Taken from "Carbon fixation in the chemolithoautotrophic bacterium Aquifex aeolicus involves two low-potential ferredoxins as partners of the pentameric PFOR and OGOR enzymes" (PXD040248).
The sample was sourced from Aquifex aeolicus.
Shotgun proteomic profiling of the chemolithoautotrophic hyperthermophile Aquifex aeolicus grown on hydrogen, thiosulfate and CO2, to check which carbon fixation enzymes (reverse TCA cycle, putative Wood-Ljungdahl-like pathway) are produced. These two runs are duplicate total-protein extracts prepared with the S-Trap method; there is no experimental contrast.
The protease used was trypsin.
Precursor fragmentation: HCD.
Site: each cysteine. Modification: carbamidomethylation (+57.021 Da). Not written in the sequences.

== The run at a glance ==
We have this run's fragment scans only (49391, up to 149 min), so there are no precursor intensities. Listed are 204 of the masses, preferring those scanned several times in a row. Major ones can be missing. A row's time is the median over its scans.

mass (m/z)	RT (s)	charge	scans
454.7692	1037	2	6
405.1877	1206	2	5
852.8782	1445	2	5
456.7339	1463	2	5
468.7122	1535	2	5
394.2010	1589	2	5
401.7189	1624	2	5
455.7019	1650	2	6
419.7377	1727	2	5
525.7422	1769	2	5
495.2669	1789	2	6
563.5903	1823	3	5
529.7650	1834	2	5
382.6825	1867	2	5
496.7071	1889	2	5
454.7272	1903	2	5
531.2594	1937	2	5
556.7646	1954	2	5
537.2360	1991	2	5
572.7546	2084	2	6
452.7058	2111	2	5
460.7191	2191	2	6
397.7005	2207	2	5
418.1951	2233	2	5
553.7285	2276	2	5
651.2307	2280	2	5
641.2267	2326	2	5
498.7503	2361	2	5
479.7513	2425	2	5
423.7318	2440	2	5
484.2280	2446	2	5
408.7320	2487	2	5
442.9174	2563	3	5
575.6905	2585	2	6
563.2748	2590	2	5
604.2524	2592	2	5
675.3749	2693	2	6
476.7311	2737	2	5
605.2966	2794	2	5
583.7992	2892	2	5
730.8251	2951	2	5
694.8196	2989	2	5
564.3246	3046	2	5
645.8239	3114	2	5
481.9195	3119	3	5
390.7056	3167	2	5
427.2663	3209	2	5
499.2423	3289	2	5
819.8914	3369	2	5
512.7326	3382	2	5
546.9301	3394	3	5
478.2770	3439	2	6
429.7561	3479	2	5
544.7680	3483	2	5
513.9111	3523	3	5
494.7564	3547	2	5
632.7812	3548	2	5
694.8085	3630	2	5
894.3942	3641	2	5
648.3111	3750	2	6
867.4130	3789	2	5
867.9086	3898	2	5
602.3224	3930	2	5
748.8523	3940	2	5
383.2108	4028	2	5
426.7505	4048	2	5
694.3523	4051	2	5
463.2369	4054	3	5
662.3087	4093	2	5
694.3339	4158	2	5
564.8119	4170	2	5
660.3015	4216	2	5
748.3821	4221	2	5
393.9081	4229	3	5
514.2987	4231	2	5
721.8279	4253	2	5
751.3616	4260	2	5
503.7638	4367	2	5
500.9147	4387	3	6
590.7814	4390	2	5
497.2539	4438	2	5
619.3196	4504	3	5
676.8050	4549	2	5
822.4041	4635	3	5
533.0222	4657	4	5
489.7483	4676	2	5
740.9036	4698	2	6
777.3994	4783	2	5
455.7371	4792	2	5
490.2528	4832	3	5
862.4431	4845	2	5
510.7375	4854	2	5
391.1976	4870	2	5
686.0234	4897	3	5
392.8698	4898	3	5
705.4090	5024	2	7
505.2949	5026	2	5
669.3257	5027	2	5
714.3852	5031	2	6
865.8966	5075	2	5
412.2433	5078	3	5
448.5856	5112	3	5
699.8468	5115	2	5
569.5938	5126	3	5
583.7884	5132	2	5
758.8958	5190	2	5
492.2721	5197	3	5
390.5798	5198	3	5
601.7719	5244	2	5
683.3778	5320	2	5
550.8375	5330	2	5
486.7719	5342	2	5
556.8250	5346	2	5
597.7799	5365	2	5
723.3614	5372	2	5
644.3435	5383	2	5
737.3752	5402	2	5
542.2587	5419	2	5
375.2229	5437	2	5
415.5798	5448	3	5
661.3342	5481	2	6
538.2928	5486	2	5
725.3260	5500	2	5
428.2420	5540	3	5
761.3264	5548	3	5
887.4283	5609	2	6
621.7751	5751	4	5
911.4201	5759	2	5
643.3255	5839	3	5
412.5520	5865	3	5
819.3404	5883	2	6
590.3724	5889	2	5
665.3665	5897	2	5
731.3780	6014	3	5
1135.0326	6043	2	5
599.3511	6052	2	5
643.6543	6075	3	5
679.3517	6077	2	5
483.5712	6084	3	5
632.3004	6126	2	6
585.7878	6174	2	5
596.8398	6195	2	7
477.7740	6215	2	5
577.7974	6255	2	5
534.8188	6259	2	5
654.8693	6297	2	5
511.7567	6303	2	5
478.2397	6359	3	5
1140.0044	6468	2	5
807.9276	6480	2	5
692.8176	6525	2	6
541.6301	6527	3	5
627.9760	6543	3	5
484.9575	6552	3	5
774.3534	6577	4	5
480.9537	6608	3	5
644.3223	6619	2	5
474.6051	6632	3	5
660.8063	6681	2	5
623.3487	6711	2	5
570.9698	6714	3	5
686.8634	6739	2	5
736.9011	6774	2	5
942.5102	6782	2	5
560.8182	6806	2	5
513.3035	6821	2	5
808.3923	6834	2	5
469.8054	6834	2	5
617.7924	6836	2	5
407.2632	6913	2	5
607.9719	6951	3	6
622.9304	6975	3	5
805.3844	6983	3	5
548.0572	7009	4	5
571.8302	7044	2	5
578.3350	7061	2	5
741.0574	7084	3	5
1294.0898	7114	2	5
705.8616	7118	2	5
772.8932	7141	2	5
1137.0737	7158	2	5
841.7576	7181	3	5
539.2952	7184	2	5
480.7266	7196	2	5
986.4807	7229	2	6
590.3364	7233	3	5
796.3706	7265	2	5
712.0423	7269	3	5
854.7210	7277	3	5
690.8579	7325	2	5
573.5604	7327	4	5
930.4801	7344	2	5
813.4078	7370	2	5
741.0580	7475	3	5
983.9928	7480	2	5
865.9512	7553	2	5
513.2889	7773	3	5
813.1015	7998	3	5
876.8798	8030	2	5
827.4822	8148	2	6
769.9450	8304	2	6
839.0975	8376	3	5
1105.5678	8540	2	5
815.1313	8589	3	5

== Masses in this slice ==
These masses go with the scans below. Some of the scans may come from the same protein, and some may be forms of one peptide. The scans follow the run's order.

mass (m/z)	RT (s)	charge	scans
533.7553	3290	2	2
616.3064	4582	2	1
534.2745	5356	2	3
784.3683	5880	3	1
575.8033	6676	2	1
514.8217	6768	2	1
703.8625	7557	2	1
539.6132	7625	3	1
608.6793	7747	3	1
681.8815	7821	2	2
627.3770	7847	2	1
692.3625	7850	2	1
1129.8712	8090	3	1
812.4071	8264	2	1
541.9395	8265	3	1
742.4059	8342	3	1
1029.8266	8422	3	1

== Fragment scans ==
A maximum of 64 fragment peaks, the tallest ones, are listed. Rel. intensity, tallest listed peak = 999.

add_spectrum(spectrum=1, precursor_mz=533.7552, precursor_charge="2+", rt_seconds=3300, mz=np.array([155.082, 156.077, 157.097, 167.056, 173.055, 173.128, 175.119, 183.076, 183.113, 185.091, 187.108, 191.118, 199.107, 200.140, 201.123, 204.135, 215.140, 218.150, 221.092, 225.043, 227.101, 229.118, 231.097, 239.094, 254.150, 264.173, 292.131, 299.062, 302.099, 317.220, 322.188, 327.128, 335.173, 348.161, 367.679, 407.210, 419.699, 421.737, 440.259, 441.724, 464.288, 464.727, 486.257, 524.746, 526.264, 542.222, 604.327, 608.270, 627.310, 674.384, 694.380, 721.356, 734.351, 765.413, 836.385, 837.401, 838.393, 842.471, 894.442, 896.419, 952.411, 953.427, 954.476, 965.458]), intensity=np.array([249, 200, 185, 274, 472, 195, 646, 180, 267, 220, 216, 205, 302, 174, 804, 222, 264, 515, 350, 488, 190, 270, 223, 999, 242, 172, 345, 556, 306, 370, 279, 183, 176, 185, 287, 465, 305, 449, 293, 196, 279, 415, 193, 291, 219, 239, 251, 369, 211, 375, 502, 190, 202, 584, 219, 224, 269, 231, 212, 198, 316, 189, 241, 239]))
Peaks accounted for: 218.150 is y2 | 317.220 is y3 | 464.288 is y4 | 694.380 is y6 | 765.413 is y7 | 894.442 is y8 | 173.055 is b2 | 302.099 is b3 | 200.140 is y2-H2O | 201.123 is y2-NH3 | 524.746 is prec-H2O²⁺
Call: GDEATEFVAK, firm, 99%
Protein: CC-adding tRNA nucleotidyltransferase (aq_2158, O67911)

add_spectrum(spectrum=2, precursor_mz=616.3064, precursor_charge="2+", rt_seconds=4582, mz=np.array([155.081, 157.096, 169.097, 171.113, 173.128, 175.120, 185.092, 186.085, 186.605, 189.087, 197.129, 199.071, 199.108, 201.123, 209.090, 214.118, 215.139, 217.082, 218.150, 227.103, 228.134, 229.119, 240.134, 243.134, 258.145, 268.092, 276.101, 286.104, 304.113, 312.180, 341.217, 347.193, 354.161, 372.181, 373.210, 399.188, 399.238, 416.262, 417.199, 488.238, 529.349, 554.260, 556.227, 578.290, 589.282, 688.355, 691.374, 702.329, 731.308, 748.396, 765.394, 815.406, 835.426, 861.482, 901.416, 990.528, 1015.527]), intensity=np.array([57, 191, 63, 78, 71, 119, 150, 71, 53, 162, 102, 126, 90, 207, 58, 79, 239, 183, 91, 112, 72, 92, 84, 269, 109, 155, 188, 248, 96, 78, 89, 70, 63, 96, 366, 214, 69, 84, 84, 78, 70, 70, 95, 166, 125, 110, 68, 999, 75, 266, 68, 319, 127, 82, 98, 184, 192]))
Peaks accounted for: 218.150 is y2 | 347.193 is y3 | 702.329 is y6 | 815.406 is y7 | 1015.527 is y9 | 217.082 is b2 | 304.113 is b3 | 417.199 is b4 | 201.123 is y2-NH3 | 199.071 is b2-H2O | 286.104 is b3-H2O | 399.188 is b4-H2O | 189.087 is a2 | 556.227 is internal-PEEEA
Call: DTSLLPEEEAK, firm, 99%
Protein: L-aspartate oxidase (nadB, O66973)

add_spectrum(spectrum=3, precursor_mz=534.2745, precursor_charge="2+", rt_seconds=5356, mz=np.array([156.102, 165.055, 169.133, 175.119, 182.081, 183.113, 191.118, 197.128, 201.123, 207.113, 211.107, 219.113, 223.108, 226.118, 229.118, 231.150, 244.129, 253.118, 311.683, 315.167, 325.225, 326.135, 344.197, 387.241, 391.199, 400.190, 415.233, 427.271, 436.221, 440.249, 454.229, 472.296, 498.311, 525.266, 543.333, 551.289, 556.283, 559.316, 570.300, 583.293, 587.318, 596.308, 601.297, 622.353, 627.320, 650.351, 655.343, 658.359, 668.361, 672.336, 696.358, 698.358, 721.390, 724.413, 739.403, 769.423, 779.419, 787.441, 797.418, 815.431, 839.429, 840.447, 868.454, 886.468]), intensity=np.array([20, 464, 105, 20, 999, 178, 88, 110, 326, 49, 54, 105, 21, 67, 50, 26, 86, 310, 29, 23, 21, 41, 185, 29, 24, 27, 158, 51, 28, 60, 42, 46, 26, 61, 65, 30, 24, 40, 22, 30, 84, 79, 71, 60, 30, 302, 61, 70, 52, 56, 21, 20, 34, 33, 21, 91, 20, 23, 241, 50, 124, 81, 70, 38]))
Peaks accounted for: none
Call: unknown

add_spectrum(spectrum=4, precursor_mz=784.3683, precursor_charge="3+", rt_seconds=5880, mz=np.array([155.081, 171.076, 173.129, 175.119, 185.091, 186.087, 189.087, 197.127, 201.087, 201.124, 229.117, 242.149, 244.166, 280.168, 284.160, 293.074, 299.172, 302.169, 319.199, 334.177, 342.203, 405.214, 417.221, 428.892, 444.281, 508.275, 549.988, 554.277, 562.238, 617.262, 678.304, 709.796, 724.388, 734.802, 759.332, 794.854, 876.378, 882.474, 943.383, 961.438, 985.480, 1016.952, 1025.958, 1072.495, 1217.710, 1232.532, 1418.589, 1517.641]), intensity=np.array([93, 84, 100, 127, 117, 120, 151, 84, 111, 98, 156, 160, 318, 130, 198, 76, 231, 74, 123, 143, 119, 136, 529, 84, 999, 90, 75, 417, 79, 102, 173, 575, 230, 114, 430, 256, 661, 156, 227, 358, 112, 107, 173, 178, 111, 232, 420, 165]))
Peaks accounted for: 175.119 is y1 | 417.221 is y4 | 554.277 is y5 | 724.388 is y7 | 985.480 is y9 | 1072.495 is y10 | 1232.532 is y11 | 1418.589 is y13 | 709.796 is y13²⁺ | 1517.641 is y14 | 759.332 is y14²⁺ | 794.854 is y15²⁺ | 876.378 is y16²⁺ | 961.438 is y18²⁺ | 189.087 is b2 | 302.169 is b3 | 1016.952 is y19-NH3²⁺ | 171.076 is b2-H2O | 284.160 is b3-H2O | 173.129 is internal-SI-CO | 186.087 is internal-QG | 201.124 is internal-SI | 242.149 is internal-IQ | 299.172 is internal-IQG | 334.177 is internal-GLY | 405.214 is internal-GLYA
Call: TSIQGLYAVGECSCTGIHGANR, firm, 99%
Protein: L-aspartate oxidase (nadB, O66973)

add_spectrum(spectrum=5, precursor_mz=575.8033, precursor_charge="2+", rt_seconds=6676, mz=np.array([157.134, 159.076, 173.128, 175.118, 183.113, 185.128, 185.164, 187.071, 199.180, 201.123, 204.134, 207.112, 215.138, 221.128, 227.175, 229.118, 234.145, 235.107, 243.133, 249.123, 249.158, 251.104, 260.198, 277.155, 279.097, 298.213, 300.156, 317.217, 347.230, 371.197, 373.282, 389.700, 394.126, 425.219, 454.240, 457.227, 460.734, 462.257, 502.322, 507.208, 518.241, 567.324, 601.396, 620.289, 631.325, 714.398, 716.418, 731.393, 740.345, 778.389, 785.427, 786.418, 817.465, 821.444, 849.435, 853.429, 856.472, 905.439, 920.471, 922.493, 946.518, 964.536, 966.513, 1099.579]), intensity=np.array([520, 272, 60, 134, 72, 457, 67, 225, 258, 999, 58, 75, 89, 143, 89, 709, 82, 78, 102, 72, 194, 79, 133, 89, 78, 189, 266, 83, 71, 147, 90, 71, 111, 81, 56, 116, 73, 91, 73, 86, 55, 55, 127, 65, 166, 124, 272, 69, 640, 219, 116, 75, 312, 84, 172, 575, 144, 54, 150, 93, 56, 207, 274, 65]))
Peaks accounted for: 260.198 is y2 | 373.282 is y3 | 502.322 is y4 | 601.396 is y5 | 716.418 is y6 | 817.465 is y7 | 964.536 is y8 | 187.071 is b2 | 946.518 is y8-H2O | 159.076 is a2
Call: GEFTDVELLK, firm, 99%
Protein: CC-adding tRNA nucleotidyltransferase (aq_2158, O67911)

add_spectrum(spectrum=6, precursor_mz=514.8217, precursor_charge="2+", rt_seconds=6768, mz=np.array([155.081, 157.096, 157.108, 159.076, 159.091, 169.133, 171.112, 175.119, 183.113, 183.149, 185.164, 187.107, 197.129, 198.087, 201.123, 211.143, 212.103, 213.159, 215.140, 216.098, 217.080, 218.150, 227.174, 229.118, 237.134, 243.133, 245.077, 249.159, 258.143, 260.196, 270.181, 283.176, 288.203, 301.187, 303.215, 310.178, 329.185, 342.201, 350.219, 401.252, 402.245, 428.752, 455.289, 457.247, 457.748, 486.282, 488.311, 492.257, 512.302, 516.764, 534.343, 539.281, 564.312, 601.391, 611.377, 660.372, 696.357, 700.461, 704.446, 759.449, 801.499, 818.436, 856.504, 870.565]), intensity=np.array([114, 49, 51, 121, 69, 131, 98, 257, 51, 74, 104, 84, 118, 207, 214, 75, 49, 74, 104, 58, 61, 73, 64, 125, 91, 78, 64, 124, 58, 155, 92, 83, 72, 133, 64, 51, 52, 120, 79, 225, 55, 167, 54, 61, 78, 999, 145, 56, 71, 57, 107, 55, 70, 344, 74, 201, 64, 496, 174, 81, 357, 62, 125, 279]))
Peaks accounted for: 260.196 is y2 | 488.311 is y4 | 601.391 is y5 | 700.461 is y6 | 870.565 is y8 | 159.076 is b2 | 216.098 is b3 | 329.185 is b4 | 198.087 is b3-H2O | 301.187 is a4 | 258.143 is internal-SGL | 270.181 is internal-GLV | 342.201 is internal-VLE | 455.289 is internal-LVLE
Call: ASGLVLEVLK, firm, 99%
Protein: PPM-type phosphatase domain-containing protein (aq_933, O67075)

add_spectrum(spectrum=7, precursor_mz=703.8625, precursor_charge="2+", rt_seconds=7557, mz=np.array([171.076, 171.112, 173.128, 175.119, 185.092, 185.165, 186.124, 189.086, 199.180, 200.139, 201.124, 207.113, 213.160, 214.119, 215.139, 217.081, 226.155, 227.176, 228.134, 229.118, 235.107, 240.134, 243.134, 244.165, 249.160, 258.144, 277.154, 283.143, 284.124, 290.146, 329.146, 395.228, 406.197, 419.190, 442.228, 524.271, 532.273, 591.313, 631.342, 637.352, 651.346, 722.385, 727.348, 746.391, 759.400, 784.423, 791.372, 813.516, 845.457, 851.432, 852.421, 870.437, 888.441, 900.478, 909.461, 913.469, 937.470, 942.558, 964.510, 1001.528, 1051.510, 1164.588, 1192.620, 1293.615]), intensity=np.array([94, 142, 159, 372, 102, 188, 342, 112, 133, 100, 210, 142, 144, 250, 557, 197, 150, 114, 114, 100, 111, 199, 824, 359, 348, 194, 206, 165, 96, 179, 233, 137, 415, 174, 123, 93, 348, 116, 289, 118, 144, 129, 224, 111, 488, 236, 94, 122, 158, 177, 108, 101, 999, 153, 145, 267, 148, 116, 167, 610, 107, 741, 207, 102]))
Peaks accounted for: 175.119 is y1 | 290.146 is y2 | 419.190 is y3 | 532.273 is y4 | 631.342 is y5 | 759.400 is y6 | 888.441 is y7 | 1001.528 is y8 | 1164.588 is y9 | 243.134 is b2 | 406.197 is b3 | 870.437 is y7-H2O | 215.139 is a2 | 185.165 is internal-VI-CO | 200.139 is internal-QV-CO | 213.160 is internal-VI | 228.134 is internal-QV | 249.160 is internal-YL-CO | 277.154 is internal-YL
Call: LEYLEQVIEDR, firm, 99%
Protein: CC-adding tRNA nucleotidyltransferase (aq_2158, O67911)

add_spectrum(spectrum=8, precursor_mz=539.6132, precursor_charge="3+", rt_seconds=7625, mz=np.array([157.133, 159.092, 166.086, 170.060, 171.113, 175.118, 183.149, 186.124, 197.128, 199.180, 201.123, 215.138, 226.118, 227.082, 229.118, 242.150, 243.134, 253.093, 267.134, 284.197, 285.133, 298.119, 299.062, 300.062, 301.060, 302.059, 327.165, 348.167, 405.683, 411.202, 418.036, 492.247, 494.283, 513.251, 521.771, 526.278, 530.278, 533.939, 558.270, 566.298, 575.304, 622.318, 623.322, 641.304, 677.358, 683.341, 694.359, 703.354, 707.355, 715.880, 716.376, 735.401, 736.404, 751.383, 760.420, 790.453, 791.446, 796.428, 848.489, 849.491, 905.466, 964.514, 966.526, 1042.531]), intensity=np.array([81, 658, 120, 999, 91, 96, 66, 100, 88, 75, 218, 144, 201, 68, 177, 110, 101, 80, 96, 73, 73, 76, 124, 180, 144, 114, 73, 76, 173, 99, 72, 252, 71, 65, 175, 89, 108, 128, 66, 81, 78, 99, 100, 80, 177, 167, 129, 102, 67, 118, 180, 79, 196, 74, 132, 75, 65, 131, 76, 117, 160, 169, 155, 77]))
Peaks accounted for: 166.086 is y1 | 267.134 is y2 | 492.247 is y4 | 677.358 is y6 | 790.453 is y7 | 905.466 is y8 | 1042.531 is y9 | 521.771 is y9²⁺ | 715.880 is y13²⁺ | 575.304 is b5 | 513.251 is y9-NH3²⁺ | 707.355 is y13-NH3²⁺ | 694.359 is b6-H2O | 533.939 is prec-NH3³⁺ | 242.150 is internal-GAL | 327.165 is internal-PQT | 159.092 is W immonium | 716.376 is y13²⁺ 13C
Call: WGALFHDIGKPQTF, firm, 99%
Protein: CC-adding tRNA nucleotidyltransferase (aq_2158, O67911)

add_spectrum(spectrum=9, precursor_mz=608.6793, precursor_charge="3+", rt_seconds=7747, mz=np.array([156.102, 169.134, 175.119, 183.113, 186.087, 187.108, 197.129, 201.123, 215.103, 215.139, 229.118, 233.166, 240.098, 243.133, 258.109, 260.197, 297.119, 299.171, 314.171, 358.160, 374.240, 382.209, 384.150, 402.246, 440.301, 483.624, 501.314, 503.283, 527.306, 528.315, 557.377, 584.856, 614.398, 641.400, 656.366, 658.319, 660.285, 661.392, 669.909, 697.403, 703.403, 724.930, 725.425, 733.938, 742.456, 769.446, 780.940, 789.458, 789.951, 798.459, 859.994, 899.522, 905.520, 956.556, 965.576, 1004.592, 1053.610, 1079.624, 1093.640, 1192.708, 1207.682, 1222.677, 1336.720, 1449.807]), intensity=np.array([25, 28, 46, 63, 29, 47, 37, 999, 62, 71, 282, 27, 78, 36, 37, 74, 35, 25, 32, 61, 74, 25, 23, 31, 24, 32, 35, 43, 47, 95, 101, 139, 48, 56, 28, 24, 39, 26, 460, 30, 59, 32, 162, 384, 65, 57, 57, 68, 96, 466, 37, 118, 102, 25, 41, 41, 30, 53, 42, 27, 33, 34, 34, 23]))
Peaks accounted for: 260.197 is y2 | 374.240 is y3 | 503.283 is y4 | 703.403 is y6 | 899.522 is y8 | 528.315 is y9²⁺ | 584.856 is y10²⁺ | 641.400 is y11²⁺ | 669.909 is y12²⁺ | 733.938 is y13²⁺ | 798.459 is y14²⁺ | 229.118 is b2 | 358.160 is b3 | 661.392 is y12-NH3²⁺ | 724.930 is y13-H2O²⁺ | 725.425 is y13-NH3²⁺ | 789.458 is y14-H2O²⁺ | 789.951 is y14-NH3²⁺ | 201.123 is a2 | 169.134 is internal-PV-CO | 186.087 is internal-QG | 187.108 is internal-VS | 197.129 is internal-PV | 215.139 is internal-LE-CO | 240.098 is internal-EQ-H2O | 243.133 is internal-LE | 258.109 is internal-EQ | 299.171 is internal-QGL | 440.301 is internal-GLLR
Call: DLEQGLLRPVSIENLK, firm, 99%
Protein: CC-adding tRNA nucleotidyltransferase (aq_2158, O67911)
Probable second peptide in the scan: KVLDEALPGDNIGVLLR (3+), giving 175.119 is y1 | 557.377 is y5 | 656.366 is b6 | 769.446 is b7 | 956.556 is y9 | 1053.610 is y10

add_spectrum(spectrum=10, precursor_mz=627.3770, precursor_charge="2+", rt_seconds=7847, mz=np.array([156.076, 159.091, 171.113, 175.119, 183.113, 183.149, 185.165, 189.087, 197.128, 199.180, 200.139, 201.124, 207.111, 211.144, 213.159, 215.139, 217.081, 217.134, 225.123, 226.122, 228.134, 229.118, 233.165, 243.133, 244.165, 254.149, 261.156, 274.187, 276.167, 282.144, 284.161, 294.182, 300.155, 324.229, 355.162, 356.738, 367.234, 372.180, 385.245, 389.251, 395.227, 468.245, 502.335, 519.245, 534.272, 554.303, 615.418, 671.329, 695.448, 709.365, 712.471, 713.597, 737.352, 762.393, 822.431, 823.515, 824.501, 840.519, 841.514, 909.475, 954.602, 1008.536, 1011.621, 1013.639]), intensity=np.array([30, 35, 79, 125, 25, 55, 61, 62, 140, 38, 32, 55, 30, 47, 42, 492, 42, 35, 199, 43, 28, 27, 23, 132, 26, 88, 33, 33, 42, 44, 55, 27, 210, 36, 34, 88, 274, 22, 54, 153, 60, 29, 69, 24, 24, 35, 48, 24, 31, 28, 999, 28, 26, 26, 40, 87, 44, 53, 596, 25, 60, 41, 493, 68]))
Peaks accounted for: 175.119 is y1 | 276.167 is y2 | 389.251 is y3 | 502.335 is y4 | 615.418 is y5 | 712.471 is y6 | 356.738 is y6²⁺ | 841.514 is y7 | 954.602 is y8 | 1011.621 is y9 | 243.133 is b2 | 300.155 is b3 | 695.448 is y6-NH3 | 225.123 is b2-H2O | 282.144 is b3-H2O | 395.227 is b4-H2O | 215.139 is a2 | 171.113 is internal-LG | 183.149 is internal-PL-CO | 211.144 is internal-PL | 324.229 is internal-PLI
Call: ELGIEPLILTR, firm, 99%
Protein: L-aspartate oxidase (nadB, O66973)

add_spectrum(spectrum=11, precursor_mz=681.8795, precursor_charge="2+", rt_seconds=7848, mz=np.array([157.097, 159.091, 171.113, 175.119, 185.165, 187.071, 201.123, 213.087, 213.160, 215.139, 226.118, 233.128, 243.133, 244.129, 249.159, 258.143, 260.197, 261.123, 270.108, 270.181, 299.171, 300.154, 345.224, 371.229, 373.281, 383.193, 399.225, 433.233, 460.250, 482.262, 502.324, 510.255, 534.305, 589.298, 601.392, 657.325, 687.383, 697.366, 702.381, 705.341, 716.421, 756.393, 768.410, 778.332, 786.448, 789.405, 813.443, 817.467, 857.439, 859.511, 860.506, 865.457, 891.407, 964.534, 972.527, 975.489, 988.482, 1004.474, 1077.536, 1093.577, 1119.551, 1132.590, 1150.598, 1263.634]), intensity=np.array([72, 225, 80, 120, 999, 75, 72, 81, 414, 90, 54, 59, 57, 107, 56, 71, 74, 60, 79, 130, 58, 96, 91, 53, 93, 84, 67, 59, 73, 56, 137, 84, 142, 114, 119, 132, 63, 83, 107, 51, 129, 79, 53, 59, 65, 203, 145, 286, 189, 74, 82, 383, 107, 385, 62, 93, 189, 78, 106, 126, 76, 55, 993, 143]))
Against scan 5, the neutral mass is about 212.15 Da heavier. Shared peaks include scan 5's y2, y3, y4, y5, y6, y7 and y8. Moved by the same mass: that scan's b2 to 399.225 (b4 here).
Peaks accounted for: 260.197 is y2 | 373.281 is y3 | 502.324 is y4 | 601.392 is y5 | 716.421 is y6 | 817.467 is y7 | 964.534 is y8 | 1093.577 is y9 | 1150.598 is y10 | 213.160 is b2 | 270.181 is b3 | 399.225 is b4 | 1132.590 is y10-H2O | 185.165 is a2 | 371.229 is a4 | 171.113 is internal-LG | 187.071 is internal-GE | 215.139 is internal-EL-CO | 243.133 is internal-EL | 300.154 is internal-LGE
Call: VLGEFTDVELLK, firm, 99%
Protein: CC-adding tRNA nucleotidyltransferase (aq_2158, O67911)

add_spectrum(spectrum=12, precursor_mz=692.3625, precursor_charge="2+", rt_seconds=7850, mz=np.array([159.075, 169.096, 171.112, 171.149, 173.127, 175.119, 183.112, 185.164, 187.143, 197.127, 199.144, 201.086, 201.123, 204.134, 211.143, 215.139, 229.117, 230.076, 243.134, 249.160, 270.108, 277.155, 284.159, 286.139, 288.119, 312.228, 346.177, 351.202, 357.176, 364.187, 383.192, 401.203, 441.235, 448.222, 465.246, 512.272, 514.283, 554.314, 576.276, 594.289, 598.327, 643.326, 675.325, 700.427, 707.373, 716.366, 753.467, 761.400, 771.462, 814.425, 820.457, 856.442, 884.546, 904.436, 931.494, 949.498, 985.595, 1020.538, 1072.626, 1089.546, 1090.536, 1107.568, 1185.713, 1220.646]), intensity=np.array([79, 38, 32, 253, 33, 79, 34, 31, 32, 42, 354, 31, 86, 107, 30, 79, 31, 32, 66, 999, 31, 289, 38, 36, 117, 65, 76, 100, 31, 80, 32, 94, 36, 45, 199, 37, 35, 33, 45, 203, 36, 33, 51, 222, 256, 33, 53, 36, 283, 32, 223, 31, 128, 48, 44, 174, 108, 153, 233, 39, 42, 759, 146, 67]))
Peaks accounted for: 204.134 is y2 | 351.202 is y3 | 465.246 is y4 | 594.289 is y5 | 707.373 is y6 | 820.457 is y7 | 949.498 is y8 | 1020.538 is y9 | 1107.568 is y10 | 1220.646 is y11 | 277.155 is b2 | 364.187 is b3 | 448.222 is y4-NH3 | 576.276 is y5-H2O | 931.494 is y8-H2O | 1090.536 is y10-NH3 | 346.177 is b3-H2O | 249.160 is a2 | 159.075 is internal-SA | 173.127 is internal-LS-CO | 183.112 is internal-LS-H2O | 201.086 is internal-AE | 201.123 is internal-LS | 215.139 is internal-EL-CO | 243.134 is internal-EL | 270.108 is internal-SAE-H2O | 288.119 is internal-SAE | 357.176 is internal-LEN | 401.203 is internal-LSAE
Call: YLSAELLENFGK, firm, 99%
Protein: CC-adding tRNA nucleotidyltransferase (aq_2158, O67911)
Probable second peptide in the scan: VVLSTIAPTELLK (2+), giving 199.144 is b2 | 312.228 is b3 | 700.427 is y6 | 771.462 is y7 | 884.546 is y8 | 985.595 is y9 | 1072.626 is y10 | 1185.713 is y11

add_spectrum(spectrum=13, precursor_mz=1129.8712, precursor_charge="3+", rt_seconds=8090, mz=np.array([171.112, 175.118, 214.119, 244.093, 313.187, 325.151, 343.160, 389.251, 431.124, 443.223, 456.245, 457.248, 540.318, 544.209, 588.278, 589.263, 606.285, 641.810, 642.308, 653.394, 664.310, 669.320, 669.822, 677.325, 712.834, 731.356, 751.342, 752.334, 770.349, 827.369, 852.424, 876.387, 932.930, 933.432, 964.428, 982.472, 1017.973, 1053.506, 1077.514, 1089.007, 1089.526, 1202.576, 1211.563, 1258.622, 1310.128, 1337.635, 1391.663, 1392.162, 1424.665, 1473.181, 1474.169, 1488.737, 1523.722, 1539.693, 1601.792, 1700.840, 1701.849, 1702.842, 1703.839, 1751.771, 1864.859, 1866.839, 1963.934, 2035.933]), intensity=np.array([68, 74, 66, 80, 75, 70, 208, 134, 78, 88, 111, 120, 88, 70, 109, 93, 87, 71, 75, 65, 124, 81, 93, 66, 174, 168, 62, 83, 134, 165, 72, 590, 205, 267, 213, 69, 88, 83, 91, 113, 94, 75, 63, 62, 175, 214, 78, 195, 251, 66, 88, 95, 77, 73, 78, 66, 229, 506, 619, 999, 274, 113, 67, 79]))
Peaks accounted for: 175.118 is y1 | 389.251 is y3 | 664.310 is y5 | 827.369 is y6 | 964.428 is y7 | 1077.514 is y8 | 1337.635 is y10 | 669.320 is y10²⁺ | 712.834 is y11²⁺ | 1539.693 is y12 | 770.349 is y12²⁺ | 1751.771 is y14 | 876.387 is y14²⁺ | 1864.859 is y15 | 932.930 is y15²⁺ | 982.472 is y16²⁺ | 1017.973 is y17²⁺ | 1053.506 is y18²⁺ | 1089.007 is y19²⁺ | 1202.576 is y22²⁺ | 1310.128 is y24²⁺ | 1391.663 is y25²⁺ | 1473.181 is y26²⁺ | 171.112 is b2 | 443.223 is b5 | 606.285 is b6 | 1211.563 is b12 | 1424.665 is b15 | 1523.722 is b16 | 1963.934 is b20 | 325.151 is b4-NH3 | 588.278 is b6-H2O | 589.263 is b6-NH3 | 751.342 is b7-H2O | 752.334 is b7-NH3 | 214.119 is internal-AAA | 313.187 is internal-GIAA | 669.822 is y10²⁺ 13C | 933.432 is y15²⁺ 13C | 1392.162 is y25²⁺ 13C
Call: GIGNTYYSQGGIAAAVLPDDSPYLHYCDTLR, firm, 99%
Protein: L-aspartate oxidase (nadB, O66973)

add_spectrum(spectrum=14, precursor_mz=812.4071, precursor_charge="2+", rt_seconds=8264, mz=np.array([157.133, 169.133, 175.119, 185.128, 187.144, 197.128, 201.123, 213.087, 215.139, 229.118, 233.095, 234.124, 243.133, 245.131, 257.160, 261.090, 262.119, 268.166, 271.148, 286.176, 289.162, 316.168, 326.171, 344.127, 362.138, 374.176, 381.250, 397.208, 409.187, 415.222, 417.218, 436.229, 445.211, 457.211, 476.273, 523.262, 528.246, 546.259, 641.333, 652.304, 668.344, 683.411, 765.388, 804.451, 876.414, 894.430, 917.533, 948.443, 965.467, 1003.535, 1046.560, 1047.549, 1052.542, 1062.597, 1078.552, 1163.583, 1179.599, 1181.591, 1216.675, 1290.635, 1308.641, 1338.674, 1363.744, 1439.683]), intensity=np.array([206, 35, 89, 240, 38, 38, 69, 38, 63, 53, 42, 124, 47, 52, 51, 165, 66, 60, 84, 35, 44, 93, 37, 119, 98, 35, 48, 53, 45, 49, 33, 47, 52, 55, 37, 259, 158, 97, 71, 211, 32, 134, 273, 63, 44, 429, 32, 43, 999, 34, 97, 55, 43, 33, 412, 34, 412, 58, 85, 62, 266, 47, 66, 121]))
Peaks accounted for: 175.119 is y1 | 289.162 is y2 | 436.229 is y3 | 523.262 is y4 | 652.304 is y5 | 765.388 is y6 | 894.430 is y7 | 965.467 is y8 | 1078.552 is y9 | 1179.599 is y10 | 1308.641 is y11 | 1439.683 is y12 | 185.128 is b2 | 316.168 is b3 | 445.211 is b4 | 546.259 is b5 | 876.414 is y7-H2O | 948.443 is y8-NH3 | 1290.635 is y11-H2O | 528.246 is b5-H2O | 641.333 is b6-H2O | 157.133 is a2 | 417.218 is a4 | 187.144 is internal-TI-CO | 197.128 is internal-TI-H2O | 215.139 is internal-TI | 233.095 is internal-ME-CO | 234.124 is internal-FN-CO | 243.133 is internal-EL | 245.131 is internal-LM | 261.090 is internal-ME | 262.119 is internal-FN | 268.166 is internal-TIA-H2O | 286.176 is internal-TIA | 344.127 is internal-MET-H2O | 362.138 is internal-MET | 374.176 is internal-LME | 415.222 is internal-ETIA
Call: ALMETIAELESFNR, firm, 99%
Protein: CC-adding tRNA nucleotidyltransferase (aq_2158, O67911)

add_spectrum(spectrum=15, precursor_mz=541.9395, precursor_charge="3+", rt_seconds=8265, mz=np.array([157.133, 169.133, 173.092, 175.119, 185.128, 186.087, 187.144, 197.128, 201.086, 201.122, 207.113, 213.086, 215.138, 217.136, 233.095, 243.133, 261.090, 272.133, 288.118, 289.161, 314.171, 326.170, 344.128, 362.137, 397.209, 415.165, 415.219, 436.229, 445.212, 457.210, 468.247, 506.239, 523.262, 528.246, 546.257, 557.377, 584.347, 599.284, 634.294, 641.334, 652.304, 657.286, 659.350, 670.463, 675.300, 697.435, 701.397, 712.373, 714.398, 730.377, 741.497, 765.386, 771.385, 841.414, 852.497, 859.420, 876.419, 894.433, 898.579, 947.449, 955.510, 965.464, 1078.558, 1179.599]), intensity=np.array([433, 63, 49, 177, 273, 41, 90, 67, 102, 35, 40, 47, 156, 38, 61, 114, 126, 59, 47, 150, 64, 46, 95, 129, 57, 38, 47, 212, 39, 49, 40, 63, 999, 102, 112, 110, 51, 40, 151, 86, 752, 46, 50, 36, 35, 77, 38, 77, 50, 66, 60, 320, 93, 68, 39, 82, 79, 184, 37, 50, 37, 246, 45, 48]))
The same neutral mass as scan 14, in a different charge state and at about the same time. Recurring here: scan 14's y3, y4, y5, y6, y7, y8, y9 and y10.
Peaks accounted for: 175.119 is y1 | 289.161 is y2 | 436.229 is y3 | 523.262 is y4 | 652.304 is y5 | 765.386 is y6 | 894.433 is y7 | 965.464 is y8 | 1078.558 is y9 | 1179.599 is y10 | 185.128 is b2 | 445.212 is b4 | 546.257 is b5 | 730.377 is b7 | 859.420 is b8 | 272.133 is y2-NH3 | 506.239 is y4-NH3 | 634.294 is y5-H2O | 876.419 is y7-H2O | 947.449 is y8-H2O | 528.246 is b5-H2O | 641.334 is b6-H2O | 712.373 is b7-H2O | 841.414 is b8-H2O | 157.133 is a2 | 173.092 is internal-AE-CO | 187.144 is internal-TI-CO | 197.128 is internal-TI-H2O | 201.086 is internal-AE | 215.138 is internal-TI | 233.095 is internal-ME-CO | 243.133 is internal-EL | 261.090 is internal-ME | 314.171 is internal-IAE | 344.128 is internal-MET-H2O | 362.137 is internal-MET | 415.219 is internal-ETIA
Call: ALMETIAELESFNR, firm, 99%
Protein: CC-adding tRNA nucleotidyltransferase (aq_2158, O67911)

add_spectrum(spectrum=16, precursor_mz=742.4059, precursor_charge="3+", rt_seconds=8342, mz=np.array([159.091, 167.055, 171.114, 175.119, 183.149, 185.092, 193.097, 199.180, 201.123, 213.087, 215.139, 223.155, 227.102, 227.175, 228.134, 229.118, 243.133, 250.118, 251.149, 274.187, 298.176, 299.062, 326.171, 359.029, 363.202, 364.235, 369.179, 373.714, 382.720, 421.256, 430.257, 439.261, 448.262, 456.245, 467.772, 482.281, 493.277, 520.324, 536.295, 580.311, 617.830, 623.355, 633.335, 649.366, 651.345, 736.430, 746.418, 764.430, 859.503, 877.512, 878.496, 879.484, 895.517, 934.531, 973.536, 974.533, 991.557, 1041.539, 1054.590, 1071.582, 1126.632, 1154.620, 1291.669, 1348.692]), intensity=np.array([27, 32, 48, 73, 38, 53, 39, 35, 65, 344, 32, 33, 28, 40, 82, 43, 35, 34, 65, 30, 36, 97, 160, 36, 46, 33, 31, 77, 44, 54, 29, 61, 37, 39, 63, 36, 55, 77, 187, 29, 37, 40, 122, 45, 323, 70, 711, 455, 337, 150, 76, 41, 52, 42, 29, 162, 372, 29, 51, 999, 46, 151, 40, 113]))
Peaks accounted for: 175.119 is y1 | 274.187 is y2 | 421.256 is y3 | 520.324 is y4 | 649.366 is y5 | 746.418 is y6 | 373.714 is y6²⁺ | 859.503 is y7 | 430.257 is y7²⁺ | 974.533 is y8 | 1071.582 is y9 | 536.295 is y9²⁺ | 617.830 is y10²⁺ | 1291.669 is y11 | 1348.692 is y12 | 251.149 is b2 | 364.235 is b3 | 493.277 is b4 | 580.311 is b5 | 651.345 is b6 | 764.430 is b7 | 382.720 is b7²⁺ | 877.512 is b8 | 439.261 is b8²⁺ | 934.531 is b9 | 467.772 is b9²⁺ | 991.557 is b10 | 1154.620 is b11 | 633.335 is b6-H2O | 973.536 is b10-H2O | 223.155 is a2 | 623.355 is a6 | 736.430 is a7 | 1126.632 is a11 | 171.114 is internal-LG | 185.092 is internal-PD-CO | 199.180 is internal-IL-CO | 201.123 is internal-DL-CO | 213.087 is internal-PD | 215.139 is internal-LE-CO | 227.102 is internal-PE | 227.175 is internal-IL | 228.134 is internal-LGG | 229.118 is internal-DL | 243.133 is internal-LE | 326.171 is internal-PDL
Call: HILESAILGGYPDLPEVFVR, firm, 99%
Protein: PPM-type phosphatase domain-containing protein (aq_933, O67075)

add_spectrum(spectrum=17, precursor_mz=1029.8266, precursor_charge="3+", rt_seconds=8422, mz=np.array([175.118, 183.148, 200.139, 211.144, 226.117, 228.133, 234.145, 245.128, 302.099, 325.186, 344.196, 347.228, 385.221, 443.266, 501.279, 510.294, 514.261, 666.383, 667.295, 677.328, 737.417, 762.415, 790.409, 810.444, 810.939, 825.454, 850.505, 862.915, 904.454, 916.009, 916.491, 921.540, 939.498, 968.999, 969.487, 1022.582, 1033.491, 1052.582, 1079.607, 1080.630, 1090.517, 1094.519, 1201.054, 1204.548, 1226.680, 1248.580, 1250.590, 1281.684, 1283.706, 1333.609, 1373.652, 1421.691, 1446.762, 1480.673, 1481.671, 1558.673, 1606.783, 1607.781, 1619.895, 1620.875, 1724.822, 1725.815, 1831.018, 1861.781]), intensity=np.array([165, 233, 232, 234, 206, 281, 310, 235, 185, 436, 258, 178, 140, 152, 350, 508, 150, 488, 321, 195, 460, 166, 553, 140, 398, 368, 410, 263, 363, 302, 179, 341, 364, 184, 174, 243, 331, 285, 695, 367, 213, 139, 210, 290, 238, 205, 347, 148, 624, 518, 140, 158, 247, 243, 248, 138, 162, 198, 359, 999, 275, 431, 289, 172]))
Peaks accounted for: 234.145 is y2 | 347.228 is y3 | 510.294 is y4 | 666.383 is y6 | 737.417 is y7 | 850.505 is y8 | 921.540 is y9 | 1022.582 is y10 | 1079.607 is y11 | 1226.680 is y12 | 1283.706 is y13 | 1446.762 is y14 | 1606.783 is y15 | 385.221 is b3 | 514.261 is b4 | 677.328 is b5 | 790.409 is b6 | 904.454 is b7 | 1033.491 is b8 | 1090.517 is b9 | 1204.548 is b10 | 1333.609 is b11 | 667.295 is b11²⁺ | 1480.673 is b12 | 325.186 is y6-NH3²⁺ | 762.415 is a6 | 200.139 is internal-IN-CO | 228.133 is internal-IN | 1481.671 is b12 13C | 1607.781 is y15 13C
Call: RLDEYINEGNEFCYGFGTALAGVYLSK via the M+1 peak, firm, 99%
Protein: PPM-type phosphatase domain-containing protein (aq_933, O67075)

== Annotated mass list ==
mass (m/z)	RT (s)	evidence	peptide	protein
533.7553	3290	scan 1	GDEATEFVAK	aq_2158
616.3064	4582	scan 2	DTSLLPEEEAK	nadB
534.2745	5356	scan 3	unknown	-
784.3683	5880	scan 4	TSIQGLYAVGECSCTGIHGANR	nadB
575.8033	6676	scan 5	GEFTDVELLK	aq_2158
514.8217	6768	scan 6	ASGLVLEVLK	PPM-type phosphatase domain-containing protein (O67075)
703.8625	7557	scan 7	LEYLEQVIEDR	aq_2158
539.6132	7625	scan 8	WGALFHDIGKPQTF	aq_2158
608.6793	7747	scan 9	DLEQGLLRPVSIENLK	aq_2158
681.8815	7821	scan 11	VLGEFTDVELLK	aq_2158
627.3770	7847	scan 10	ELGIEPLILTR	nadB
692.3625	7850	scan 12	YLSAELLENFGK	aq_2158
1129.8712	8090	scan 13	GIGNTYYSQGGIAAAVLPDDSPYLHYCDTLR	nadB
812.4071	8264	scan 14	ALMETIAELESFNR	aq_2158
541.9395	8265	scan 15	ALMETIAELESFNR	aq_2158
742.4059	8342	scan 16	HILESAILGGYPDLPEVFVR	PPM-type phosphatase domain-containing protein (O67075)
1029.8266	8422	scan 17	RLDEYINEGNEFCYGFGTALAGVYLSK via the M+1 peak	PPM-type phosphatase domain-containing protein (O67075)

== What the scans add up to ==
- Scans 1, 5, 7, 8, 9, 11, 12, 14 and 15: 8 peptides of CC-adding tRNA nucleotidyltransferase (aq_2158, O67911). These scans cover residues 165-180, 281-291, 294-305, 308-333, 363-372 and 431-444 of its 512 residues.
- Scans 2, 4, 10 and 13: 4 peptides of L-aspartate oxidase (nadB, O66973). These scans cover residues 8-18, 37-78 and 346-367 of its 510 residues.
- Scans 6, 16 and 17: 3 peptides of PPM-type phosphatase domain-containing protein (aq_933, O67075). These scans cover residues 65-74, 94-120 and 172-191 of its 253 residues.